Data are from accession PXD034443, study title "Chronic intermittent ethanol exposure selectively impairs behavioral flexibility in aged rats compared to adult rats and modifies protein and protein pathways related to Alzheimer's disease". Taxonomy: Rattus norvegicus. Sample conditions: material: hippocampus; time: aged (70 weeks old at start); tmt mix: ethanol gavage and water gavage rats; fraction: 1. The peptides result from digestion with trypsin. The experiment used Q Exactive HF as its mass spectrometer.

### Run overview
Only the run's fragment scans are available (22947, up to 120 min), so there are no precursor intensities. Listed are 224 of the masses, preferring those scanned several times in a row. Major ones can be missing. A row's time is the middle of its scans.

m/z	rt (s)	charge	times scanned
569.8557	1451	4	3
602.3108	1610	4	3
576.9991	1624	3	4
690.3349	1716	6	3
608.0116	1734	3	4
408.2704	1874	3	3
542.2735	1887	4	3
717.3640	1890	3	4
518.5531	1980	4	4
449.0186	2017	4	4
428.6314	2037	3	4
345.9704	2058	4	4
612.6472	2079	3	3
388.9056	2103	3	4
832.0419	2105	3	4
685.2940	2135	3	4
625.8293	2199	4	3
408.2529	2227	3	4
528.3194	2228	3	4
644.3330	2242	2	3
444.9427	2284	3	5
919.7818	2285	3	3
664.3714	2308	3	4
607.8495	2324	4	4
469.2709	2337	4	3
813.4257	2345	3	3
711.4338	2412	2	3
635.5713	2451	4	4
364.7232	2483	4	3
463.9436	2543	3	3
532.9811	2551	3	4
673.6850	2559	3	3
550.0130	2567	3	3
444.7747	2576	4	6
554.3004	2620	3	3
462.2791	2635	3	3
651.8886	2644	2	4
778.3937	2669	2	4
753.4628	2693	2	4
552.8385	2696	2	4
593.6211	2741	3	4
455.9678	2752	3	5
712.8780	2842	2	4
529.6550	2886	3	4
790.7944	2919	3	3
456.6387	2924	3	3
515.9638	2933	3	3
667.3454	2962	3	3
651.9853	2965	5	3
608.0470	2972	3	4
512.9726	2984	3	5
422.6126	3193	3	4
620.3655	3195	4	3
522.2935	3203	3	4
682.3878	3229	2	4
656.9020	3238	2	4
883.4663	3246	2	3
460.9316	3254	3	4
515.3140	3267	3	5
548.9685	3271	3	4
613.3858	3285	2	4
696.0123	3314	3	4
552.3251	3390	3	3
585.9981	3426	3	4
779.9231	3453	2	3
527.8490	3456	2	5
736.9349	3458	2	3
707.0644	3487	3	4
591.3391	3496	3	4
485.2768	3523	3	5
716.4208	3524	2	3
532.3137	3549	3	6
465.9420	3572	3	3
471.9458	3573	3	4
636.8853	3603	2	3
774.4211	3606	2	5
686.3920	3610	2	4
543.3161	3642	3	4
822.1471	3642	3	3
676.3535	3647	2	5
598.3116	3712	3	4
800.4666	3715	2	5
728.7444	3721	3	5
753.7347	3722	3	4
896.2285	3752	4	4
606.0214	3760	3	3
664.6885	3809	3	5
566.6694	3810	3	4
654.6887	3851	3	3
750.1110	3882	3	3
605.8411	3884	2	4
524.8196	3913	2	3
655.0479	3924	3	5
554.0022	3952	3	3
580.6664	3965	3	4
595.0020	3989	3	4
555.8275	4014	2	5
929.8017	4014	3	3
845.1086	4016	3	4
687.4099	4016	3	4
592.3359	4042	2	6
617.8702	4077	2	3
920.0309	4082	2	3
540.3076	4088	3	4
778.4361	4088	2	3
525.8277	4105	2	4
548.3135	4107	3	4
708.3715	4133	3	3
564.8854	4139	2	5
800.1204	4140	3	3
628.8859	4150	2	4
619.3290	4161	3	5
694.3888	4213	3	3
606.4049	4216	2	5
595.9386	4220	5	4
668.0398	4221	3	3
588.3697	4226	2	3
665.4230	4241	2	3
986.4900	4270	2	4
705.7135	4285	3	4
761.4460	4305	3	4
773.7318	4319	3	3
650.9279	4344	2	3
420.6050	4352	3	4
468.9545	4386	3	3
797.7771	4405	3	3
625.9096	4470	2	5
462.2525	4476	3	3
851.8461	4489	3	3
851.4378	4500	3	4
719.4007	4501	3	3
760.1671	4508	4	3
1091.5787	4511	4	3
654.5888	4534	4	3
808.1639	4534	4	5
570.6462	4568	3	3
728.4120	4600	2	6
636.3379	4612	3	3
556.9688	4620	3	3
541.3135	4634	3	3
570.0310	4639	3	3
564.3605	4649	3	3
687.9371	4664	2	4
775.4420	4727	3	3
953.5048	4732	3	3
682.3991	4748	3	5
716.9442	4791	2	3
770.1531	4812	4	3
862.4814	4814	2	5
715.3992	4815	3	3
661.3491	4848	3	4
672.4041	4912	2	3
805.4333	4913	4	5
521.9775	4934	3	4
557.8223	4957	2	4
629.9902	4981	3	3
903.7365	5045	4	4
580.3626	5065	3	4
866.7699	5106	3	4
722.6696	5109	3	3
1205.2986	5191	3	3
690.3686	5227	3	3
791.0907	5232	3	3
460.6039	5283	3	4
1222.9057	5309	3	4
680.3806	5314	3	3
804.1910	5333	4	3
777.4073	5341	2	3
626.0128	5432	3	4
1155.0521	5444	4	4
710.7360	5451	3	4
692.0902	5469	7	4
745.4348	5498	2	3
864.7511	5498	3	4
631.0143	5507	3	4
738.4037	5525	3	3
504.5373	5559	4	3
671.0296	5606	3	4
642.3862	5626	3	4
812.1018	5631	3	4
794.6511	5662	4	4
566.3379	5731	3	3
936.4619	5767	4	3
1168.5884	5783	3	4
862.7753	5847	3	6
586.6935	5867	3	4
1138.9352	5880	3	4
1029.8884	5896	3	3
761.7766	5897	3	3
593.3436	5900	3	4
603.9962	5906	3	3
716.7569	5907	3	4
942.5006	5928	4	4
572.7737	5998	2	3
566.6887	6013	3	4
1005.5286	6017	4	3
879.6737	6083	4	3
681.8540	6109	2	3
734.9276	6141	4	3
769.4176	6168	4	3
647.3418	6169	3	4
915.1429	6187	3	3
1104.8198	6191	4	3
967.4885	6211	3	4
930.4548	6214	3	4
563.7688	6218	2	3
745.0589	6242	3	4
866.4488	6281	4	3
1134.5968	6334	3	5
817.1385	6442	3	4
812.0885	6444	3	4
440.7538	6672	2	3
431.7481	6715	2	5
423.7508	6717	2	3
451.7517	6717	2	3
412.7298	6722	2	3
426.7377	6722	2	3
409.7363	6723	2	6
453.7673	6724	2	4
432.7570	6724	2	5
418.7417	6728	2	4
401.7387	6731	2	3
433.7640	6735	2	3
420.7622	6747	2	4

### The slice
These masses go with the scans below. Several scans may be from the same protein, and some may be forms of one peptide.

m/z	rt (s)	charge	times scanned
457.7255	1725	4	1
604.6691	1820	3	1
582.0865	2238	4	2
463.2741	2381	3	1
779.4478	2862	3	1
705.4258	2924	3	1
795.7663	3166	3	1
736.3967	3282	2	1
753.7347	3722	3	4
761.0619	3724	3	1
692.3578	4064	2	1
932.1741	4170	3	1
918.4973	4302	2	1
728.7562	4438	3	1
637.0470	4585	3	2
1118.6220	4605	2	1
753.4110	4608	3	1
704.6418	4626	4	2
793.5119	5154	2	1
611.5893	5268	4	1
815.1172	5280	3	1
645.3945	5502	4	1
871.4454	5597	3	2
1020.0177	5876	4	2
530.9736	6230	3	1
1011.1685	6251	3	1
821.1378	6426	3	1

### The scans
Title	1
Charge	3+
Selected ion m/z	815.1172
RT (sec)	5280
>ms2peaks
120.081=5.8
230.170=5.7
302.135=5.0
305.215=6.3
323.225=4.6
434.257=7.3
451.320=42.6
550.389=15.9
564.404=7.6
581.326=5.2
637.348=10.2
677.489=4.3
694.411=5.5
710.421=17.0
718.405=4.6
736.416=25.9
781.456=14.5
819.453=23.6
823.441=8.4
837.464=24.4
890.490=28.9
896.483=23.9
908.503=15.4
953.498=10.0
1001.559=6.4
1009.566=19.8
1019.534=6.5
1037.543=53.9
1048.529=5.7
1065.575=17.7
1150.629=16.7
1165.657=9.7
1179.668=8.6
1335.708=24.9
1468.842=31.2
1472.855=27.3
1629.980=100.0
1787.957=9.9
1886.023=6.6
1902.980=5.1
Peptide: [TMTpro]-SGSTVTAEIQGVIDAC[Carbamidomethyl]VK[TMTpro], very strong, 99%
From: AP-3 complex subunit mu-2 (Ap3m2, P53678)
Peak labels:
451.320,y1+
550.389,y2+
710.421,y3+
781.456,y4+
896.483,y5+
1009.566,y6+
1165.657,y8+
637.348,b4+
736.416,b5+
837.464,b6+
908.503,b7+
1037.543,b8+
1150.629,b9+
1335.708,b11+
718.405,b5-H2O+
819.453,b6-H2O+
890.490,b7-H2O+
1019.534,b8-H2O+
302.135,TAE internal
305.215,tag ion

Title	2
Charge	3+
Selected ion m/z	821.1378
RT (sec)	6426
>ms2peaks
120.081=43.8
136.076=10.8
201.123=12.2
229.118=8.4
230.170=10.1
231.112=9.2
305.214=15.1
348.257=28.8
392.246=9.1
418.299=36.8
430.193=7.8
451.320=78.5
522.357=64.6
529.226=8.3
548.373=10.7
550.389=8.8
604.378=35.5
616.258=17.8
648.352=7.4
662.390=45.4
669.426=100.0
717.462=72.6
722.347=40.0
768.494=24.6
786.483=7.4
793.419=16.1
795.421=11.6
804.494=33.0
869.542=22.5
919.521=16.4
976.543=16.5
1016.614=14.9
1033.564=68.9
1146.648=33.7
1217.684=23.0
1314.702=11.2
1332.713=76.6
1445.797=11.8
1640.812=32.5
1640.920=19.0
Peptide: [TMTpro]-IWISN[Deamidated]GGLADIFTVFAK[TMTpro], very strong, 99%
From: Very long-chain specific acyl-CoA dehydrogenase, mitochondrial (Acadvl, P45953)
Peak labels:
451.320,y1+
522.357,y2+
669.426,y3+
768.494,y4+
869.542,y5+
1016.614,y6+
418.299,b1+
604.378,b2+
717.462,b3+
804.494,b4+
919.521,b5+
976.543,b6+
1033.564,b7+
1146.648,b8+
1217.684,b9+
1332.713,b10+
1445.797,b11+
786.483,b4-H2O+
1314.702,b10-H2O+
201.123,IS internal
229.118,DI internal
120.081,F immonium
305.214,tag ion

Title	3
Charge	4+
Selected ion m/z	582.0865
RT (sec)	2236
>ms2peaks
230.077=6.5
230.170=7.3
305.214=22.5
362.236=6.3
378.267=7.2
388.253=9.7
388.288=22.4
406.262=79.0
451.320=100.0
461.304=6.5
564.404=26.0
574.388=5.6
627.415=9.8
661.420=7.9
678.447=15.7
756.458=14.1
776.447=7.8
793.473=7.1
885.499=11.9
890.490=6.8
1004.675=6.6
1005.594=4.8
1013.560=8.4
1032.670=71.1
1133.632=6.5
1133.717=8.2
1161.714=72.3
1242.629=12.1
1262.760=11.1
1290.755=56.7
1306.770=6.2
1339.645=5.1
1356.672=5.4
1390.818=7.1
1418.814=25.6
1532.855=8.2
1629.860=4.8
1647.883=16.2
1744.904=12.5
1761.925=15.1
Peptide: [TMTpro]-TPPK[TMTpro]EEQNDNLK[TMTpro], very strong, 99%
From: Protein odr-4 homolog (Odr4, A0A8I6AVP7)
Peak labels:
451.320,y1+
564.404,y2+
678.447,y3+
793.473,y4+
406.262,b1+
1032.670,b4+
1161.714,b5+
1290.755,b6+
1418.814,b7+
1532.855,b8+
1647.883,b9+
1761.925,b10+
661.420,y3-NH3+
776.447,y4-NH3+
890.490,y5-NH3+
1629.860,b9-H2O+
1744.904,b10-NH3+
378.267,a1+
1004.675,a4+
1133.717,a5+
1262.760,a6+
1390.818,a7+
230.077,ND internal
627.415,PPK[TMTpro] internal
756.458,PPK[TMTpro]E internal
885.499,PPK[TMTpro]EE internal
1013.560,PPK[TMTpro]EEQ internal
305.214,tag ion

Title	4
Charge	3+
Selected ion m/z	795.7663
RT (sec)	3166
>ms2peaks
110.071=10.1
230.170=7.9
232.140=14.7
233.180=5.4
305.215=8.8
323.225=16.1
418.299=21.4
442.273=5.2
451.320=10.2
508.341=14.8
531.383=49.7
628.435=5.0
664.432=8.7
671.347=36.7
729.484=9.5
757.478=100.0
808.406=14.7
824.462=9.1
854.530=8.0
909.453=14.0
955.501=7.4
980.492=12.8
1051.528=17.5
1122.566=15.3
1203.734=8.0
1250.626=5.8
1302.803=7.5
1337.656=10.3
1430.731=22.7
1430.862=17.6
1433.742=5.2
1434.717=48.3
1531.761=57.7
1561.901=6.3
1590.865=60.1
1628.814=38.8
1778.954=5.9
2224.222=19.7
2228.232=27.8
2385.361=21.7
Peptide: [TMTpro]-LLPEPPPSQAAATHPVQN[Deamidated]GR, very strong, 98%
From: RELT-like protein 2 (Rell2, Q5FVJ4)
Peak labels:
232.140,y2+
671.347,y6+
808.406,y7+
909.453,y8+
980.492,y9+
1051.528,y10+
1122.566,y11+
1250.626,y12+
1337.656,y13+
1434.717,y14+
1531.761,y15+
1628.814,y16+
418.299,b1+
531.383,b2+
628.435,b3+
757.478,b4+
854.530,b5+
729.484,a4+
110.071,H immonium
305.215,tag ion

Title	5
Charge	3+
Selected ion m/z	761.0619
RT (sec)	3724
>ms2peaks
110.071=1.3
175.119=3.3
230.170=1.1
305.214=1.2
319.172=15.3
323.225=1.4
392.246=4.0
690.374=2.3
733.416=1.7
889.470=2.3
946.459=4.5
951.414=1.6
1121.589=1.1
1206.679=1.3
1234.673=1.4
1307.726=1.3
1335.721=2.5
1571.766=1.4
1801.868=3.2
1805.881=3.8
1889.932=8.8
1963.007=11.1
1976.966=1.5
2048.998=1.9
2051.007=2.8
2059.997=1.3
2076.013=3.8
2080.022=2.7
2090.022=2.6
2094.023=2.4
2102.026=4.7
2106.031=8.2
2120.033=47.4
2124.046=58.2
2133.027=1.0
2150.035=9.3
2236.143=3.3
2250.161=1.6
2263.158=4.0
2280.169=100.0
Peptide: no confident match

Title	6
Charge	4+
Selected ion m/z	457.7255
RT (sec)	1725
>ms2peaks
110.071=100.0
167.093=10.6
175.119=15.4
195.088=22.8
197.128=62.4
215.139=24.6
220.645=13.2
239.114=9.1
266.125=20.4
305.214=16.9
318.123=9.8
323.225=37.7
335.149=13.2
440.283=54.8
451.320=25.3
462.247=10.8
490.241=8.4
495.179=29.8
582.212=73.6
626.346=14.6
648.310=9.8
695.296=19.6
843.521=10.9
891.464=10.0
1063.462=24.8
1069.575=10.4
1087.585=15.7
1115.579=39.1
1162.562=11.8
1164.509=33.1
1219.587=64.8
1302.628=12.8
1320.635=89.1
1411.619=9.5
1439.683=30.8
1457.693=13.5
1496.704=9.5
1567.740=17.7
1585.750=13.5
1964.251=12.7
Peptide: [TMTpro]-ELAGHTGYLSC[Carbamidomethyl]C[Carbamidomethyl]R, strong, 90%
From: Guanine nucleotide-binding protein G(I)/G(S)/G(T) subunit beta-1 (Gnb1, P54311)
Peak labels:
175.119,y1+
335.149,y2+
495.179,y3+
582.212,y4+
695.296,y5+
318.123,y2-NH3+
1115.579,b8-H2O+
266.125,AGH internal
110.071,H immonium
305.214,tag ion

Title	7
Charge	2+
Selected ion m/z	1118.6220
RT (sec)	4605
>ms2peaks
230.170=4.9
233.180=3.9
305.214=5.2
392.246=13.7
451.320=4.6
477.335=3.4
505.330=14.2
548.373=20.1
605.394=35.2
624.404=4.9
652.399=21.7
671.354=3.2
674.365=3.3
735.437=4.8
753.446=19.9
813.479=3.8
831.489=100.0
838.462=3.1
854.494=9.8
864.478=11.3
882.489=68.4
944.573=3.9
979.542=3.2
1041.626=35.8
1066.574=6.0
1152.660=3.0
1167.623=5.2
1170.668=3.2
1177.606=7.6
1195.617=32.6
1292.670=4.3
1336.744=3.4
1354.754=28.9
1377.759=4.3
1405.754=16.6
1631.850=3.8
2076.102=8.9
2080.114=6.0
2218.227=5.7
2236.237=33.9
Peptide: [TMTpro]-SLFTEPSEPLPEGPK[TMTpro], very strong, 99%
From: Probable proton-coupled zinc antiporter SLC30A3 (Slc30a3, Q6QIX3)
Peak labels:
451.320,y1+
548.373,y2+
605.394,y3+
831.489,y5+
944.573,y6+
1041.626,y7+
1170.668,y8+
1354.754,y10+
392.246,b1+
505.330,b2+
652.399,b3+
753.446,b4+
882.489,b5+
979.542,b6+
1066.574,b7+
1195.617,b8+
1292.670,b9+
1405.754,b10+
1631.850,b12+
813.479,y5-H2O+
1152.660,y8-H2O+
1336.744,y10-H2O+
735.437,b4-H2O+
864.478,b5-H2O+
1177.606,b8-H2O+
477.335,a2+
624.404,a3+
854.494,a5+
1167.623,a8+
1377.759,a10+
2236.237,prec+
305.214,tag ion

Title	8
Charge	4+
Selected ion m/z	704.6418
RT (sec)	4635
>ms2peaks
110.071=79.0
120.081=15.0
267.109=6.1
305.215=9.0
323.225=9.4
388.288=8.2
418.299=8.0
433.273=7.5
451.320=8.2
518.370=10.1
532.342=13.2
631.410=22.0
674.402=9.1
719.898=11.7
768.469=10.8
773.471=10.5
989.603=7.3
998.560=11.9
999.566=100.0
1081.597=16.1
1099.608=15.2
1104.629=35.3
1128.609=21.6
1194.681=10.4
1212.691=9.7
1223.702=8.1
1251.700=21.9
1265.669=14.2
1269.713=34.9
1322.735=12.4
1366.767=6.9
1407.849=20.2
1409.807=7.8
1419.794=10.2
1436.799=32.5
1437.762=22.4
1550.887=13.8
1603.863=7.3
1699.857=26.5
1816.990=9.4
Peptide: [TMTpro]-QVVHTETLGPALHEPEVLLAAMR, very strong, 99%
From: Ankyrin repeat domain 13 family, member D (Predicted) (Ankrd13d, A6HYX0)
Peak labels:
674.402,y6+
773.471,y7+
999.566,y9+
1128.609,y10+
1265.669,y11+
1603.863,y15+
433.273,b1+
532.342,b2+
631.410,b3+
768.469,b4+
998.560,b6+
1099.608,b7+
1212.691,b8+
1269.713,b9+
1366.767,b10+
1550.887,b12+
1816.990,b14+
1081.597,b7-H2O+
1194.681,b8-H2O+
1251.700,b9-H2O+
1419.794,b11-H2O+
267.109,HE internal
110.071,H immonium
305.215,tag ion

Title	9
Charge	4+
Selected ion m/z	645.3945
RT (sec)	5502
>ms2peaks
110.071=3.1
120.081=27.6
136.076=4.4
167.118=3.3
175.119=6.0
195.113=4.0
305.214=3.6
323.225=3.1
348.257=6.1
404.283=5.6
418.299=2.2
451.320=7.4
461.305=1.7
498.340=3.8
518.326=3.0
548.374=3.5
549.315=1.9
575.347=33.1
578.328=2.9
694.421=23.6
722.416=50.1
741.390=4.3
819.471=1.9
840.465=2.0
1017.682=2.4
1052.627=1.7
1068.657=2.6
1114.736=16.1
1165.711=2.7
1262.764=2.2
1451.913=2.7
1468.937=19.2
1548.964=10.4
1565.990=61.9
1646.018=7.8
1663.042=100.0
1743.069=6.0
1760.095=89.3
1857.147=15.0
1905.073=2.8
Peptide: [TMTpro]-VGGGFPPPPPTRPPPVLLPLLR, very strong, 99%
From: 5E5 antigen (Q63003)
Peak labels:
175.119,y1+
498.340,y4+
1017.682,y9+
1114.736,y10+
1468.937,y13+
1565.990,y14+
1663.042,y15+
1760.095,y16+
1857.147,y17+
404.283,b1+
461.305,b2+
518.326,b3+
575.347,b4+
722.416,b5+
819.471,b6+
1451.913,y13-NH3+
1548.964,y14-NH3+
1646.018,y15-NH3+
1743.069,y16-NH3+
694.421,a5+
167.118,PP-CO internal
195.113,PP internal
549.315,PPPTR internal
120.081,F immonium
305.214,tag ion

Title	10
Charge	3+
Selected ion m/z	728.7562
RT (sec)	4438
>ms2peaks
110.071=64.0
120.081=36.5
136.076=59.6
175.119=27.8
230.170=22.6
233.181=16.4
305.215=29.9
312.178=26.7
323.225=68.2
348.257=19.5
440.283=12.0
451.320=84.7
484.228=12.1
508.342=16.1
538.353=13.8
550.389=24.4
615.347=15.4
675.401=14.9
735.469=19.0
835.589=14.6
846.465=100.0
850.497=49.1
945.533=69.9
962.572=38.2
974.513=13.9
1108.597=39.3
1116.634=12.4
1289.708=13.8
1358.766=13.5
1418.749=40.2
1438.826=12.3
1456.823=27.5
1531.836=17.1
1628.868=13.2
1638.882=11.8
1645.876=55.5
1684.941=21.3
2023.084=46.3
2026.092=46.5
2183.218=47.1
Peptide: [TMTpro]-QIENGVYLIN[Deamidated]GQVK[TMTpro], very strong, 99%
From: Protein odr-4 homolog (Odr4, A0A8I6AVP7)
Peak labels:
451.320,y1+
550.389,y2+
735.469,y4+
850.497,y5+
675.401,b3+
846.465,b5+
945.533,b6+
1108.597,b7+
136.076,Y immonium
305.215,tag ion

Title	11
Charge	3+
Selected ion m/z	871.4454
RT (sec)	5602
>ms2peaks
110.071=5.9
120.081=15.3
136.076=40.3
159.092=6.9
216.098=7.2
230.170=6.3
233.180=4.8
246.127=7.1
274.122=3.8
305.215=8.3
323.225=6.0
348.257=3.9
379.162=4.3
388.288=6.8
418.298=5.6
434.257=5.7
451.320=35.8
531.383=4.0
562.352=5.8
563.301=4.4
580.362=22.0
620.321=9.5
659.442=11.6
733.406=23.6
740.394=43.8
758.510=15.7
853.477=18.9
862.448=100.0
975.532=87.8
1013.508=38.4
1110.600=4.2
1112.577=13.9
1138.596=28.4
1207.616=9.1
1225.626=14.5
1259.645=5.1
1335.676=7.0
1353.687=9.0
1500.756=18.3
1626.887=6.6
Peptide: [TMTpro]-EEGLELYSQFVC[Carbamidomethyl]LC[Carbamidomethyl]EK[TMTpro], very strong, 99%
From: D-aminoacyl-tRNA deacylase 2 (Dtd2, A6HBI1)
Peak labels:
451.320,y1+
580.362,y2+
740.394,y3+
853.477,y4+
1013.508,y5+
1112.577,y6+
1259.645,y7+
434.257,b1+
563.301,b2+
620.321,b3+
733.406,b4+
862.448,b5+
975.532,b6+
1138.596,b7+
1225.626,b8+
1353.687,b9+
1500.756,b10+
562.352,y2-H2O+
1207.616,b8-H2O+
1335.676,b9-H2O+
1110.600,a7+
216.098,SQ internal
246.127,C[Carbamidomethyl]L-CO internal
274.122,C[Carbamidomethyl]L internal
379.162,YSQ internal
120.081,F immonium
136.076,Y immonium
305.215,tag ion

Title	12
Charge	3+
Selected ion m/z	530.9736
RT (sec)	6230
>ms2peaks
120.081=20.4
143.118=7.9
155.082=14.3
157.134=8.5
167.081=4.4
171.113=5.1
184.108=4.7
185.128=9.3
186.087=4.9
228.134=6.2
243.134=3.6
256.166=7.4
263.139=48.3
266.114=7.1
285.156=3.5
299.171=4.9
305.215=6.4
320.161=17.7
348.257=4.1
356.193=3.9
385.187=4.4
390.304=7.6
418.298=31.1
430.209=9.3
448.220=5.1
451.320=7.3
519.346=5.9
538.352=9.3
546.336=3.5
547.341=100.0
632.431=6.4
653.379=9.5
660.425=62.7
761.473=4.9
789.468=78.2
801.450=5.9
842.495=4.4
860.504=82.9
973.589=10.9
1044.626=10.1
Peptide: [TMTpro]-IEIEAIAVQGPF, very strong, 99%
From: 2-iminobutanoate/2-iminopropanoate deaminase (Rida, P52759)
Peak labels:
263.139,y2+
320.161,y3+
448.220,y4+
418.298,b1+
547.341,b2+
660.425,b3+
789.468,b4+
860.504,b5+
973.589,b6+
1044.626,b7+
430.209,y4-H2O+
842.495,b5-H2O+
390.304,a1+
519.346,a2+
632.431,a3+
761.473,a4+
143.118,AV-CO internal
155.082,GP internal
157.134,AI-CO internal
171.113,AV internal
185.128,AI internal
186.087,QG internal
228.134,VQ internal
243.134,EI internal
256.166,AIA internal
285.156,VQG internal
299.171,AVQ internal
356.193,AVQG internal
120.081,F immonium
305.215,tag ion

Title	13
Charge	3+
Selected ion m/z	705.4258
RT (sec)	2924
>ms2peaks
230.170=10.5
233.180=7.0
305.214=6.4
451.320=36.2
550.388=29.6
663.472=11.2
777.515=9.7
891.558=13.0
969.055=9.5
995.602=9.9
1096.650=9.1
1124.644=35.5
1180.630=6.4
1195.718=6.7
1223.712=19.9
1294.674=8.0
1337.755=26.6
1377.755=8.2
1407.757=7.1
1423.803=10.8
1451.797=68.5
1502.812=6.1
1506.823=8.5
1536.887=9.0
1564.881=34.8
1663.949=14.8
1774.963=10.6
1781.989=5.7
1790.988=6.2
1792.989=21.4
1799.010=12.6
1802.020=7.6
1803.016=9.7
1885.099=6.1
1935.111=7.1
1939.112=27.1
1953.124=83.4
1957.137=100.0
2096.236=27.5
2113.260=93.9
Peptide: [TMTpro]-K[TMTpro]EEEVNNLVK[TMTpro], very strong, 99%
From: Peroxisomal trans-2-enoyl-CoA reductase (Pecr, Q9WVK3)
Peak labels:
451.320,y1+
550.388,y2+
663.472,y3+
777.515,y4+
891.558,y5+
1377.755,y9+
995.602,b3+
1124.644,b4+
1223.712,b5+
1337.755,b6+
1451.797,b7+
1564.881,b8+
1663.949,b9+
1096.650,a4+
1195.718,a5+
1423.803,a7+
1536.887,a8+
305.214,tag ion

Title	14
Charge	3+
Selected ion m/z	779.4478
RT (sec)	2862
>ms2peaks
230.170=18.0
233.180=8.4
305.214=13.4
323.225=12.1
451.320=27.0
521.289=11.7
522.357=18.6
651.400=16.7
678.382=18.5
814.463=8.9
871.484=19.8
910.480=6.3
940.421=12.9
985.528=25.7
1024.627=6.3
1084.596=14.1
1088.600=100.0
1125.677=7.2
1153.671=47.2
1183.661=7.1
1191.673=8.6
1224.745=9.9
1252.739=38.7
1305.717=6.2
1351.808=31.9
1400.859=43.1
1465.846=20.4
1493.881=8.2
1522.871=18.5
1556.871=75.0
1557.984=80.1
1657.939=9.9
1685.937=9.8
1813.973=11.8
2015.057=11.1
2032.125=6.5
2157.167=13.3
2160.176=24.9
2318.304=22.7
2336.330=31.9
Peptide: [TMTpro]-TDK[TMTpro]AEVVNGYEAK[TMTpro], very strong, 99%
From: a variant or close relative of Ankyrin repeat domain 13 family, member D (Predicted) (Ankrd13d, A6HYX0)
Peak labels:
451.320,y1+
522.357,y2+
651.400,y3+
814.463,y4+
871.484,y5+
985.528,y6+
1084.596,y7+
1183.661,y8+
521.289,b2+
1024.627,b4+
1153.671,b5+
1252.739,b6+
1351.808,b7+
1465.846,b8+
1522.871,b9+
1685.937,b10+
1125.677,a5+
1224.745,a6+
1657.939,a10+
2336.330,prec+
305.214,tag ion

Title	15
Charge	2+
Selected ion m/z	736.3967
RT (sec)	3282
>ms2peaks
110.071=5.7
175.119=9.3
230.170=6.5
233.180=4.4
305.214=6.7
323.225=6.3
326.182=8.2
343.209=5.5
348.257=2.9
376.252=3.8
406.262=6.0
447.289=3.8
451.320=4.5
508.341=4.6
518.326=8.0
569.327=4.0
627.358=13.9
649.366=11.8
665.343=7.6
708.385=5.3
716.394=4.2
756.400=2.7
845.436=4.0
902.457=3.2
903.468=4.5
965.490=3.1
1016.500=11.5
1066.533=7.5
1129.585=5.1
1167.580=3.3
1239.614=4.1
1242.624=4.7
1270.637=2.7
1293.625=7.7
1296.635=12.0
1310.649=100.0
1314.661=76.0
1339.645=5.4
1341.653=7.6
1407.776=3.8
Peptide: [TMTpro]-TYFQ[Deamidated]GNLPAR, very strong, 99%
From: 2-iminobutanoate/2-iminopropanoate deaminase (Rida, P52759)
Peak labels:
175.119,y1+
343.209,y3+
627.358,y6+
756.400,y7+
903.468,y8+
1066.533,y9+
406.262,b1+
569.327,b2+
716.394,b3+
845.436,b4+
902.457,b5+
1016.500,b6+
1129.585,b7+
326.182,y3-NH3+
305.214,tag ion

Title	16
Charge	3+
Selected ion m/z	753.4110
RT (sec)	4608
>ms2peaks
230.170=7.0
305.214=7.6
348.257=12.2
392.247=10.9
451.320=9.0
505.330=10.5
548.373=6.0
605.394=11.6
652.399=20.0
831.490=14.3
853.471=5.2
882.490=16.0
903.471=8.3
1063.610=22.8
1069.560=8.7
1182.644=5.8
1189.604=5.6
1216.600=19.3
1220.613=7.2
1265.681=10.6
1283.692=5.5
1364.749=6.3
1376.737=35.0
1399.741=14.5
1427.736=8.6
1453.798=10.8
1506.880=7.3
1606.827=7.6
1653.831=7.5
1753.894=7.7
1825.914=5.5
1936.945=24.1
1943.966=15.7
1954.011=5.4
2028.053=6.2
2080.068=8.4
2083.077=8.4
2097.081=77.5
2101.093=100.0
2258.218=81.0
Compared with scan 7, the neutral mass is about 21.98 Da heavier. The peaks in common include scan 7's b1+, b2+, b3+, b5+, y1+, y2+, y3+ and y5+. Moved by the same mass: scan 7's b10+ to 1427.736, b12+ to 1653.831, y10+ to 1376.737.
Peptide: [TMTpro]-SLFTEPSEPLPEGPK[TMTpro], carrying a sodium ion in place of a proton (+21.982 Da) at an undetermined site, strong, 90%
From: Probable proton-coupled zinc antiporter SLC30A3 (Slc30a3, Q6QIX3)
Peak labels:
451.320,y1+
548.373,y2+
605.394,y3+
831.490,y5+
1376.737,y10+
1606.827,y12+
1753.894,y13+
392.247,b1+
505.330,b2+
652.399,b3+
882.490,b5+
1427.736,b10+
1653.831,b12+
1399.741,a10+
2258.218,prec+
305.214,tag ion

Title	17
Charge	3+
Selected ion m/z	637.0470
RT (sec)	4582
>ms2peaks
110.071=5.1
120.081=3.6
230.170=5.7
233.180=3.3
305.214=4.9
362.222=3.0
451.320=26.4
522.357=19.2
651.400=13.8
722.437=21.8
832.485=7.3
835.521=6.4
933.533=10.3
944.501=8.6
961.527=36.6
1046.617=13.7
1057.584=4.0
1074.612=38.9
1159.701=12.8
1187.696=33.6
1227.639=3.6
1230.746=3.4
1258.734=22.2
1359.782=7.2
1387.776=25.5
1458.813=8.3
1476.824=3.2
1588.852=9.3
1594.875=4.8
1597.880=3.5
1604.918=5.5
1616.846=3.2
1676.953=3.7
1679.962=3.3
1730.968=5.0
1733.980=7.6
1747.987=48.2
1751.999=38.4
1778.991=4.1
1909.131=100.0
Peptide: [TMTpro]-REIEELLAEAK[TMTpro], very strong, 99%
From: BTB/POZ domain-containing adapter for CUL3-mediated RhoA degradation protein 3 (Kctd10, Q7TPL3)
Peak labels:
451.320,y1+
522.357,y2+
651.400,y3+
722.437,y4+
835.521,y5+
832.485,b4+
961.527,b5+
1074.612,b6+
1187.696,b7+
1258.734,b8+
1387.776,b9+
1458.813,b10+
944.501,b5-NH3+
1057.584,b6-NH3+
933.533,a5+
1046.617,a6+
1159.701,a7+
1230.746,a8+
1359.782,a9+
1909.131,prec+
305.214,tag ion

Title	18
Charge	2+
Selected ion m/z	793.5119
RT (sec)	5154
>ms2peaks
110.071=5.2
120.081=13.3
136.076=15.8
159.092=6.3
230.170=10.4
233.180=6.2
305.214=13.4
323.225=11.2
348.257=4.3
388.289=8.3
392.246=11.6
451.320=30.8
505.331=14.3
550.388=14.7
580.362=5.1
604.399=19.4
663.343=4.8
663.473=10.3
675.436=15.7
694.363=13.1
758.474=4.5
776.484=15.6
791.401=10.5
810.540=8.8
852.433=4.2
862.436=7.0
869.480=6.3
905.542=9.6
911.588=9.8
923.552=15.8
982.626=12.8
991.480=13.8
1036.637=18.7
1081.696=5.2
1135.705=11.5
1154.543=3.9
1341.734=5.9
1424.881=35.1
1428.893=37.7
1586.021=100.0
Peptide: [TMTpro]-SLVATFIVK[TMTpro], very strong, 99%
From: Sister chromatid cohesion protein PDS5 homolog B (Pds5b, Q6TRW4)
Peak labels:
451.320,y1+
550.388,y2+
663.473,y3+
810.540,y4+
911.588,y5+
982.626,y6+
1081.696,y7+
392.246,b1+
505.331,b2+
604.399,b3+
675.436,b4+
776.484,b5+
923.552,b6+
1036.637,b7+
1135.705,b8+
758.474,b5-H2O+
905.542,b6-H2O+
1586.021,prec+
120.081,F immonium
305.214,tag ion

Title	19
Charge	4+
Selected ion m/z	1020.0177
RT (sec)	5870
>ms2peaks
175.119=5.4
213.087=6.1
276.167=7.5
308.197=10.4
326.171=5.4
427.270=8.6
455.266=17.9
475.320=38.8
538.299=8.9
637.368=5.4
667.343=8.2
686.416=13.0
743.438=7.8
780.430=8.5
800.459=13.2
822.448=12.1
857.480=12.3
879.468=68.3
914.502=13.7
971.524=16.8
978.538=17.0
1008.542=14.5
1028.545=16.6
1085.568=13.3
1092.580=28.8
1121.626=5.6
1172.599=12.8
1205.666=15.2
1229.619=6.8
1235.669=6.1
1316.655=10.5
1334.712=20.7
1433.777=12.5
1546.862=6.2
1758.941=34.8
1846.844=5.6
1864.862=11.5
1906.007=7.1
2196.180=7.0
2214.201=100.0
Peptide: [TMTpro]-GLPNGGGGGGGSGSSSSSAEPPLFPDIVELNVGGQVYVTR, very strong, 99%
From: Potassium channel tetramerization domain containing 12 (Kctd12, A0A8I5Y7I2)
Peak labels:
175.119,y1+
276.167,y2+
538.299,y4+
637.368,y5+
822.448,y7+
879.468,y8+
978.538,y9+
1092.580,y10+
1205.666,y11+
1334.712,y12+
1433.777,y13+
1546.862,y14+
1758.941,y16+
1906.007,y17+
475.320,b2+
686.416,b4+
743.438,b5+
800.459,b6+
857.480,b7+
914.502,b8+
971.524,b9+
1028.545,b10+
1085.568,b11+
1172.599,b12+
1229.619,b13+
1316.655,b14+
1864.862,b20+
2196.180,y20-NH3+
1846.844,b20-H2O+
213.087,PD internal
308.197,PPL internal
326.171,PDI internal
455.266,PPLF internal
667.343,PPLFPD internal

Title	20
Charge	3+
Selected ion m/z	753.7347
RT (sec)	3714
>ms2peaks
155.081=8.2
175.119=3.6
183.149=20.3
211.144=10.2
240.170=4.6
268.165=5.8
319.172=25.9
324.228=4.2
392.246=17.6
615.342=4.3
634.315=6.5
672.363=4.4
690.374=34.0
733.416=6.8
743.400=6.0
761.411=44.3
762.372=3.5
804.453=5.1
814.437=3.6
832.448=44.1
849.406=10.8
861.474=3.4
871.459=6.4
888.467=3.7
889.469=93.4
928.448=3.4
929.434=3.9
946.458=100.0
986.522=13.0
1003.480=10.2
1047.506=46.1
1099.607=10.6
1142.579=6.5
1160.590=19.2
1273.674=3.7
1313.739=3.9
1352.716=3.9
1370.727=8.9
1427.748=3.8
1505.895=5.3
Peptide: [TMTpro]-SPSGGAAGPLLTPSQSLDGSR, very strong, 99%
From: Potassium channel tetramerization domain containing 12 (Kctd12, A0A8I5Y7I2)
Peak labels:
175.119,y1+
319.172,y3+
634.315,y6+
762.372,y7+
849.406,y8+
946.458,y9+
1047.506,y10+
1160.590,y11+
1273.674,y12+
1370.727,y13+
1427.748,y14+
392.246,b1+
690.374,b5+
761.411,b6+
832.448,b7+
889.469,b8+
986.522,b9+
1099.607,b10+
1313.739,b12+
928.448,y9-H2O+
929.434,y9-NH3+
1142.579,y11-H2O+
1352.716,y13-H2O+
615.342,b4-H2O+
672.363,b5-H2O+
743.400,b6-H2O+
814.437,b7-H2O+
871.459,b8-H2O+
733.416,a6+
804.453,a7+
861.474,a8+
155.081,GP internal
183.149,PL-CO internal
211.144,PL internal
268.165,GPL internal
324.228,PLL internal

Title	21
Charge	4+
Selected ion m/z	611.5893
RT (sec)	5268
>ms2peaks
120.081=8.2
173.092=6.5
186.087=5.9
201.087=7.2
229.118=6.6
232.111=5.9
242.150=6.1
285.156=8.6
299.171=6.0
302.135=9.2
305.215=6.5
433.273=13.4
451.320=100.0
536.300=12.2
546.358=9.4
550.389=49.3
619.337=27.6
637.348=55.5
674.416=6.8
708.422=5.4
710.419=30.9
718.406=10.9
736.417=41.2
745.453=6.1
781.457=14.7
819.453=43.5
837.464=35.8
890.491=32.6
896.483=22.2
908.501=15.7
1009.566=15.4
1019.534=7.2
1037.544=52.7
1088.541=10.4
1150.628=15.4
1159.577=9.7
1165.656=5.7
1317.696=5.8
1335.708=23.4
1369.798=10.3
The same neutral mass as scan 1, in a different charge state and at about the same time. The peaks in common include that scan's b11+, y1+, y2+, y3+, y4+, y5+, y6+ and y8+.
Peptide: [TMTpro]-SGSTVTAEIQGVIDAC[Carbamidomethyl]VK[TMTpro], very strong, 99%
From: AP-3 complex subunit mu-2 (Ap3m2, P53678)
Peak labels:
451.320,y1+
550.389,y2+
710.419,y3+
781.457,y4+
896.483,y5+
1009.566,y6+
1165.656,y8+
536.300,b3+
637.348,b4+
736.417,b5+
837.464,b6+
908.501,b7+
1037.544,b8+
1150.628,b9+
1335.708,b11+
619.337,b4-H2O+
718.406,b5-H2O+
819.453,b6-H2O+
890.491,b7-H2O+
1019.534,b8-H2O+
1317.696,b11-H2O+
708.422,a5+
173.092,TA internal
186.087,QG internal
201.087,AE internal
229.118,ID internal
242.150,IQ internal
285.156,QGV internal
299.171,IQG internal
302.135,TAE internal
305.215,tag ion

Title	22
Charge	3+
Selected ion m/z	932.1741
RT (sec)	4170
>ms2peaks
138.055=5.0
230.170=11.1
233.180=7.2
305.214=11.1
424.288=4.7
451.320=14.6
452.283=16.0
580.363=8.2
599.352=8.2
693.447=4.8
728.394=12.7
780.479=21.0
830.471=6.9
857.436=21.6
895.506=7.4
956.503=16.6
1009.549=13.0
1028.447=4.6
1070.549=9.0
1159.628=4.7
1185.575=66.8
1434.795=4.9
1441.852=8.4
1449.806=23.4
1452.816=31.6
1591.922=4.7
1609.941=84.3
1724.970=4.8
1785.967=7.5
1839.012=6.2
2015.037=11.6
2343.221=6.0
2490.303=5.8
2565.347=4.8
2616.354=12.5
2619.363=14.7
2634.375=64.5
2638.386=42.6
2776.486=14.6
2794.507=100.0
Peptide: [TMTpro]-FFEEVNDPAK[TMTpro]NDSLEK[TMTpro], very strong, 99%
From: Very long-chain specific acyl-CoA dehydrogenase, mitochondrial (Acadvl, P45953)
Peak labels:
451.320,y1+
580.363,y2+
693.447,y3+
780.479,y4+
895.506,y5+
1009.549,y6+
1441.852,y7+
1609.941,y9+
1724.970,y10+
1839.012,y11+
2343.221,y15+
452.283,b1+
599.352,b2+
728.394,b3+
857.436,b4+
956.503,b5+
1070.549,b6+
1185.575,b7+
1785.967,b10+
2015.037,b12+
1591.922,y9-H2O+
424.288,a1+
2794.507,prec+
830.471,PAK[TMTpro]ND internal
305.214,tag ion

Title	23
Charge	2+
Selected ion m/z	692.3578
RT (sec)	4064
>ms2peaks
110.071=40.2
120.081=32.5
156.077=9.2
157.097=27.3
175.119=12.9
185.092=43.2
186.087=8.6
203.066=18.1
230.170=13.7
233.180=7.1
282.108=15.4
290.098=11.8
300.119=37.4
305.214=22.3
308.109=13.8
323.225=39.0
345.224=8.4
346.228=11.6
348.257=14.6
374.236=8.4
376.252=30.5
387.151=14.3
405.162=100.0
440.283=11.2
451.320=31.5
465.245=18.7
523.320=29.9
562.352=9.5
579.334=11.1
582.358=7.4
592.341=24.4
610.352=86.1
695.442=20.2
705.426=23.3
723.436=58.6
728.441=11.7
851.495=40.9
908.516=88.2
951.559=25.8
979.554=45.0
Peptide: [TMTpro]-AFSIQGAPSDS, very strong, 99%
From: Amphiphysin (Amph, O08838)
Peak labels:
308.109,y3+
405.162,y4+
376.252,b1+
523.320,b2+
610.352,b3+
723.436,b4+
851.495,b5+
908.516,b6+
979.554,b7+
203.066,y2-H2O+
290.098,y3-H2O+
387.151,y4-H2O+
592.341,b3-H2O+
705.426,b4-H2O+
348.257,a1+
582.358,a3+
695.442,a4+
951.559,a7+
157.097,PS-CO internal
185.092,PS internal
186.087,QG internal
282.108,PSD-H2O internal
300.119,PSD internal
120.081,F immonium
305.214,tag ion

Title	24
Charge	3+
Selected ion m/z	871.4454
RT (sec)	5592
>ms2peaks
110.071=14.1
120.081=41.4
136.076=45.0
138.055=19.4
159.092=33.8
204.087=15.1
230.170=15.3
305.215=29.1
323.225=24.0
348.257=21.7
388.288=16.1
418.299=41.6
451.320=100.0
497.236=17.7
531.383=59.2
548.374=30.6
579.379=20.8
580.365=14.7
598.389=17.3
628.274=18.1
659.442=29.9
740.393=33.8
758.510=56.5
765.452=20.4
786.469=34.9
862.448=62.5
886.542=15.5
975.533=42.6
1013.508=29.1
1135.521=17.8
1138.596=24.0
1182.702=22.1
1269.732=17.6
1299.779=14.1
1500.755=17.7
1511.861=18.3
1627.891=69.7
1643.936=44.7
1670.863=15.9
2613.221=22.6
Same precursor as scan 11 and at about the same time. Shared peaks include scan 11's b5+, b6+, b7+, b10+, y1+, y2+, y3+ and y5+.
Peptide: [TMTpro]-EEGLELYSQFVC[Carbamidomethyl]LC[Carbamidomethyl]EK[TMTpro], very strong, 99%
From: D-aminoacyl-tRNA deacylase 2 (Dtd2, A6HBI1)
Peak labels:
451.320,y1+
580.365,y2+
740.393,y3+
1013.508,y5+
862.448,b5+
975.533,b6+
1138.596,b7+
1500.755,b10+
120.081,F immonium
136.076,Y immonium
305.215,tag ion

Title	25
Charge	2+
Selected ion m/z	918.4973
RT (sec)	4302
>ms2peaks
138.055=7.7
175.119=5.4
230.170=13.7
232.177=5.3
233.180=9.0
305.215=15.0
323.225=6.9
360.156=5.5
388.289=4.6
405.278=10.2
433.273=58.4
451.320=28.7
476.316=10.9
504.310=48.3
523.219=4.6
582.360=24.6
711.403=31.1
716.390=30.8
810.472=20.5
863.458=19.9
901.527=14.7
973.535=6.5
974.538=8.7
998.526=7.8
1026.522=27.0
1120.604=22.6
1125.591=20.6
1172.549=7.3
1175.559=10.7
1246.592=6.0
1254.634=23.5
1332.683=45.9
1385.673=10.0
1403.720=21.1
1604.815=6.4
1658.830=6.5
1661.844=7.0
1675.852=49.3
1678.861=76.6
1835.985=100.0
Peptide: [TMTpro]-QAPDFYVEMK[TMTpro], very strong, 99%
From: Ankyrin repeat domain 13 family, member D (Predicted) (Ankrd13d, A6HYX0)
Peak labels:
451.320,y1+
582.360,y2+
711.403,y3+
810.472,y4+
973.535,y5+
1120.604,y6+
1332.683,y8+
1403.720,y9+
433.273,b1+
504.310,b2+
716.390,b4+
863.458,b5+
1026.522,b6+
1125.591,b7+
1254.634,b8+
1385.673,b9+
405.278,a1+
476.316,a2+
998.526,a6+
1835.985,prec+
360.156,PDF internal
523.219,PDFY internal
305.215,tag ion

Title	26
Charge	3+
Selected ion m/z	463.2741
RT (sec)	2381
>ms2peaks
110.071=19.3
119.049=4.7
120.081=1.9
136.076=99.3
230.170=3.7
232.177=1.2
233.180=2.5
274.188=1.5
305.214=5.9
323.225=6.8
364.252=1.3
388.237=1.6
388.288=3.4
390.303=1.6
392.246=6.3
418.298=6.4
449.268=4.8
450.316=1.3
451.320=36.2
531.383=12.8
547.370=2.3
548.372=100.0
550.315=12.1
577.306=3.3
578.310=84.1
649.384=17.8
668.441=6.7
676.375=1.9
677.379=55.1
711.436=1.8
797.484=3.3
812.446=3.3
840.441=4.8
Peptide: [TMTpro]-SGEVYPK[TMTpro], very strong, 99%
From: Galactose mutarotase (Galm, Q66HG4)
Peak labels:
451.320,y1+
548.372,y2+
711.436,y3+
392.246,b1+
449.268,b2+
578.310,b3+
677.379,b4+
840.441,b5+
364.252,a1+
550.315,a3+
649.384,a4+
812.446,a5+
136.076,Y immonium
305.214,tag ion

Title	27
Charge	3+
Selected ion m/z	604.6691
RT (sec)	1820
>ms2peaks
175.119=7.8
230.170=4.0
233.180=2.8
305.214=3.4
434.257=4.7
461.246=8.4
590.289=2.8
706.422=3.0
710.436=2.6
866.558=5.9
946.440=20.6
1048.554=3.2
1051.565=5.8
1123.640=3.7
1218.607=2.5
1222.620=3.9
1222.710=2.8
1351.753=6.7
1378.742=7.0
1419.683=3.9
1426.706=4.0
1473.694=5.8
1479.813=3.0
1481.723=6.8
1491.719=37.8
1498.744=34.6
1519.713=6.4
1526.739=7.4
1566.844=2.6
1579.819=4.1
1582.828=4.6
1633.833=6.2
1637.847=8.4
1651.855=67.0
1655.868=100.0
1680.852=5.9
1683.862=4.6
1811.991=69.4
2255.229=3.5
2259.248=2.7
Peptide: [TMTpro]-EK[TMTpro]PC[Carbamidomethyl]VEAGSAR, very strong, 99%
From: Transmembrane protein 41B (Tmem41b, Q5FVN2)
Peak labels:
175.119,y1+
461.246,y5+
590.289,y6+
946.440,y9+
1378.742,y10+
434.257,b1+
866.558,b2+
1123.640,b4+
1222.710,b5+
1351.753,b6+
1479.813,b8+
1566.844,b9+
1811.991,prec+
305.214,tag ion

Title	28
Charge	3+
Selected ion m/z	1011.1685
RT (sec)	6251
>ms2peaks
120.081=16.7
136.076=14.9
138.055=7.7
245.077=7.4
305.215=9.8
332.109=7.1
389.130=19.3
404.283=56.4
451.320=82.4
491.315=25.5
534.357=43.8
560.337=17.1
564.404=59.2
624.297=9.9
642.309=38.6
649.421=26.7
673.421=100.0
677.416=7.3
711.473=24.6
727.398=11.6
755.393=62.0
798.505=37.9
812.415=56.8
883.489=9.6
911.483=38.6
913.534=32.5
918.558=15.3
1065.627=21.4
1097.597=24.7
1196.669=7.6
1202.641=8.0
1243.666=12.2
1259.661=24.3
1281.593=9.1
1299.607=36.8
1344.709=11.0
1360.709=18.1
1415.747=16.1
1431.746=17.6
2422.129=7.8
Peptide: [TMTpro]-VSC[Trioxidation]LGVTDDGMAVATGSW[Oxidation]DSFLK[TMTpro], strong, 85%
From: Guanine nucleotide-binding protein G(I)/G(S)/G(T) subunit beta-1 (Gnb1, P54311) (or a close relative)
Peak labels:
451.320,y1+
564.404,y2+
711.473,y3+
798.505,y4+
913.534,y5+
1202.641,y7+
1259.661,y8+
1360.709,y9+
1431.746,y10+
404.283,b1+
491.315,b2+
642.309,b3+
755.393,b4+
812.415,b5+
911.483,b6+
1299.607,b10+
1097.597,y6-H2O+
624.297,b3-H2O+
1281.593,b10-H2O+
727.398,a4+
883.489,a6+
332.109,TDD internal
389.130,TDDG internal
120.081,F immonium
305.215,tag ion

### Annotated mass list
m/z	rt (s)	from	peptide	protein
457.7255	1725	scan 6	[TMTpro]-ELAGHTGYLSC[Carbamidomethyl]C[Carbamidomethyl]R	Gnb1
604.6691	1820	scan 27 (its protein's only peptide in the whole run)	[TMTpro]-EK[TMTpro]PC[Carbamidomethyl]VEAGSAR	Tmem41b (rests on one peptide)
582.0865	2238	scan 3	[TMTpro]-TPPK[TMTpro]EEQNDNLK[TMTpro]	Odr4
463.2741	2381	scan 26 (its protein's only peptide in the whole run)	[TMTpro]-SGEVYPK[TMTpro]	Galm (rests on one peptide)
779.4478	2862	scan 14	[TMTpro]-TDK[TMTpro]AEVVNGYEAK[TMTpro]	a variant or close relative of Ankrd13d
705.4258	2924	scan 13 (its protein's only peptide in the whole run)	[TMTpro]-K[TMTpro]EEEVNNLVK[TMTpro]	Pecr (rests on one peptide)
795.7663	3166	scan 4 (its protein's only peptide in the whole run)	[TMTpro]-LLPEPPPSQAAATHPVQN[Deamidated]GR	Rell2 (rests on one peptide)
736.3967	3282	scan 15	[TMTpro]-TYFQ[Deamidated]GNLPAR	Rida
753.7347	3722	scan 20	[TMTpro]-SPSGGAAGPLLTPSQSLDGSR	Kctd12
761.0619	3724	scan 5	no label	-
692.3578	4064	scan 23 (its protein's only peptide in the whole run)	[TMTpro]-AFSIQGAPSDS	Amph (rests on one peptide)
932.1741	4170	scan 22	[TMTpro]-FFEEVNDPAK[TMTpro]NDSLEK[TMTpro]	Acadvl
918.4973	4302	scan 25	[TMTpro]-QAPDFYVEMK[TMTpro]	Ankrd13d
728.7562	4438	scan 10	[TMTpro]-QIENGVYLIN[Deamidated]GQVK[TMTpro]	Odr4
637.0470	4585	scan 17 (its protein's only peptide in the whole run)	[TMTpro]-REIEELLAEAK[TMTpro]	Kctd10 (rests on one peptide)
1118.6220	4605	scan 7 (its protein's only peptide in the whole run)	[TMTpro]-SLFTEPSEPLPEGPK[TMTpro]	Slc30a3 (rests on one peptide)
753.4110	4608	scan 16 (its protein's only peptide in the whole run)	[TMTpro]-SLFTEPSEPLPEGPK[TMTpro] with a sodium ion in place of a proton (+21.982 Da) (unlocalised)	Slc30a3 (rests on one peptide)
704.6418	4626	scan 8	[TMTpro]-QVVHTETLGPALHEPEVLLAAMR	Ankrd13d
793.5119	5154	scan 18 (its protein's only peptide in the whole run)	[TMTpro]-SLVATFIVK[TMTpro]	Pds5b (rests on one peptide)
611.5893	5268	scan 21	[TMTpro]-SGSTVTAEIQGVIDAC[Carbamidomethyl]VK[TMTpro]	Ap3m2
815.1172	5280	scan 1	[TMTpro]-SGSTVTAEIQGVIDAC[Carbamidomethyl]VK[TMTpro]	Ap3m2
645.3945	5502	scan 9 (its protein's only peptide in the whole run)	[TMTpro]-VGGGFPPPPPTRPPPVLLPLLR	5E5 antigen (Q63003) (rests on one peptide)
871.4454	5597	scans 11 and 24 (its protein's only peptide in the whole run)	[TMTpro]-EEGLELYSQFVC[Carbamidomethyl]LC[Carbamidomethyl]EK[TMTpro]	Dtd2 (rests on one peptide)
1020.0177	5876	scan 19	[TMTpro]-GLPNGGGGGGGSGSSSSSAEPPLFPDIVELNVGGQVYVTR	Kctd12
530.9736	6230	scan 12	[TMTpro]-IEIEAIAVQGPF	Rida
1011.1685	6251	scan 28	[TMTpro]-VSC[Trioxidation]LGVTDDGMAVATGSW[Oxidation]DSFLK[TMTpro]	Gnb1 (or a close relative)
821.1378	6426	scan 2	[TMTpro]-IWISN[Deamidated]GGLADIFTVFAK[TMTpro]	Acadvl

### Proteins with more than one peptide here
- Scans 2 and 22: 2 peptides of Very long-chain specific acyl-CoA dehydrogenase, mitochondrial (Acadvl, P45953). These scans cover residues 112-127 and 248-264 of its 655 residues.
- Scans 3 and 10: 2 peptides of Protein odr-4 homolog (Odr4, A0A8I6AVP7). These scans cover residues 47-58 and 214-227 of its 447 residues.
- Scans 6 and 28: 2 peptides of Guanine nucleotide-binding protein G(I)/G(S)/G(T) subunit beta-1 (Gnb1, P54311). These scans cover residues 138-150 and 315-337 of its 340 residues. 1 of the peptides could also come from a close relative.
- Scans 8, 14 and 25: 3 peptides of Ankyrin repeat domain 13 family, member D (Predicted) (Ankrd13d, A6HYX0) or of its close relatives.
- Scans 12 and 15: 2 peptides of 2-iminobutanoate/2-iminopropanoate deaminase (Rida, P52759). These scans cover residues 98-107 and 121-132 of its 137 residues.
- Scans 19 and 20: 2 peptides of Potassium channel tetramerization domain containing 12 (Kctd12, A0A8I5Y7I2). These scans cover residues 9-48 and 187-207 of its 327 residues.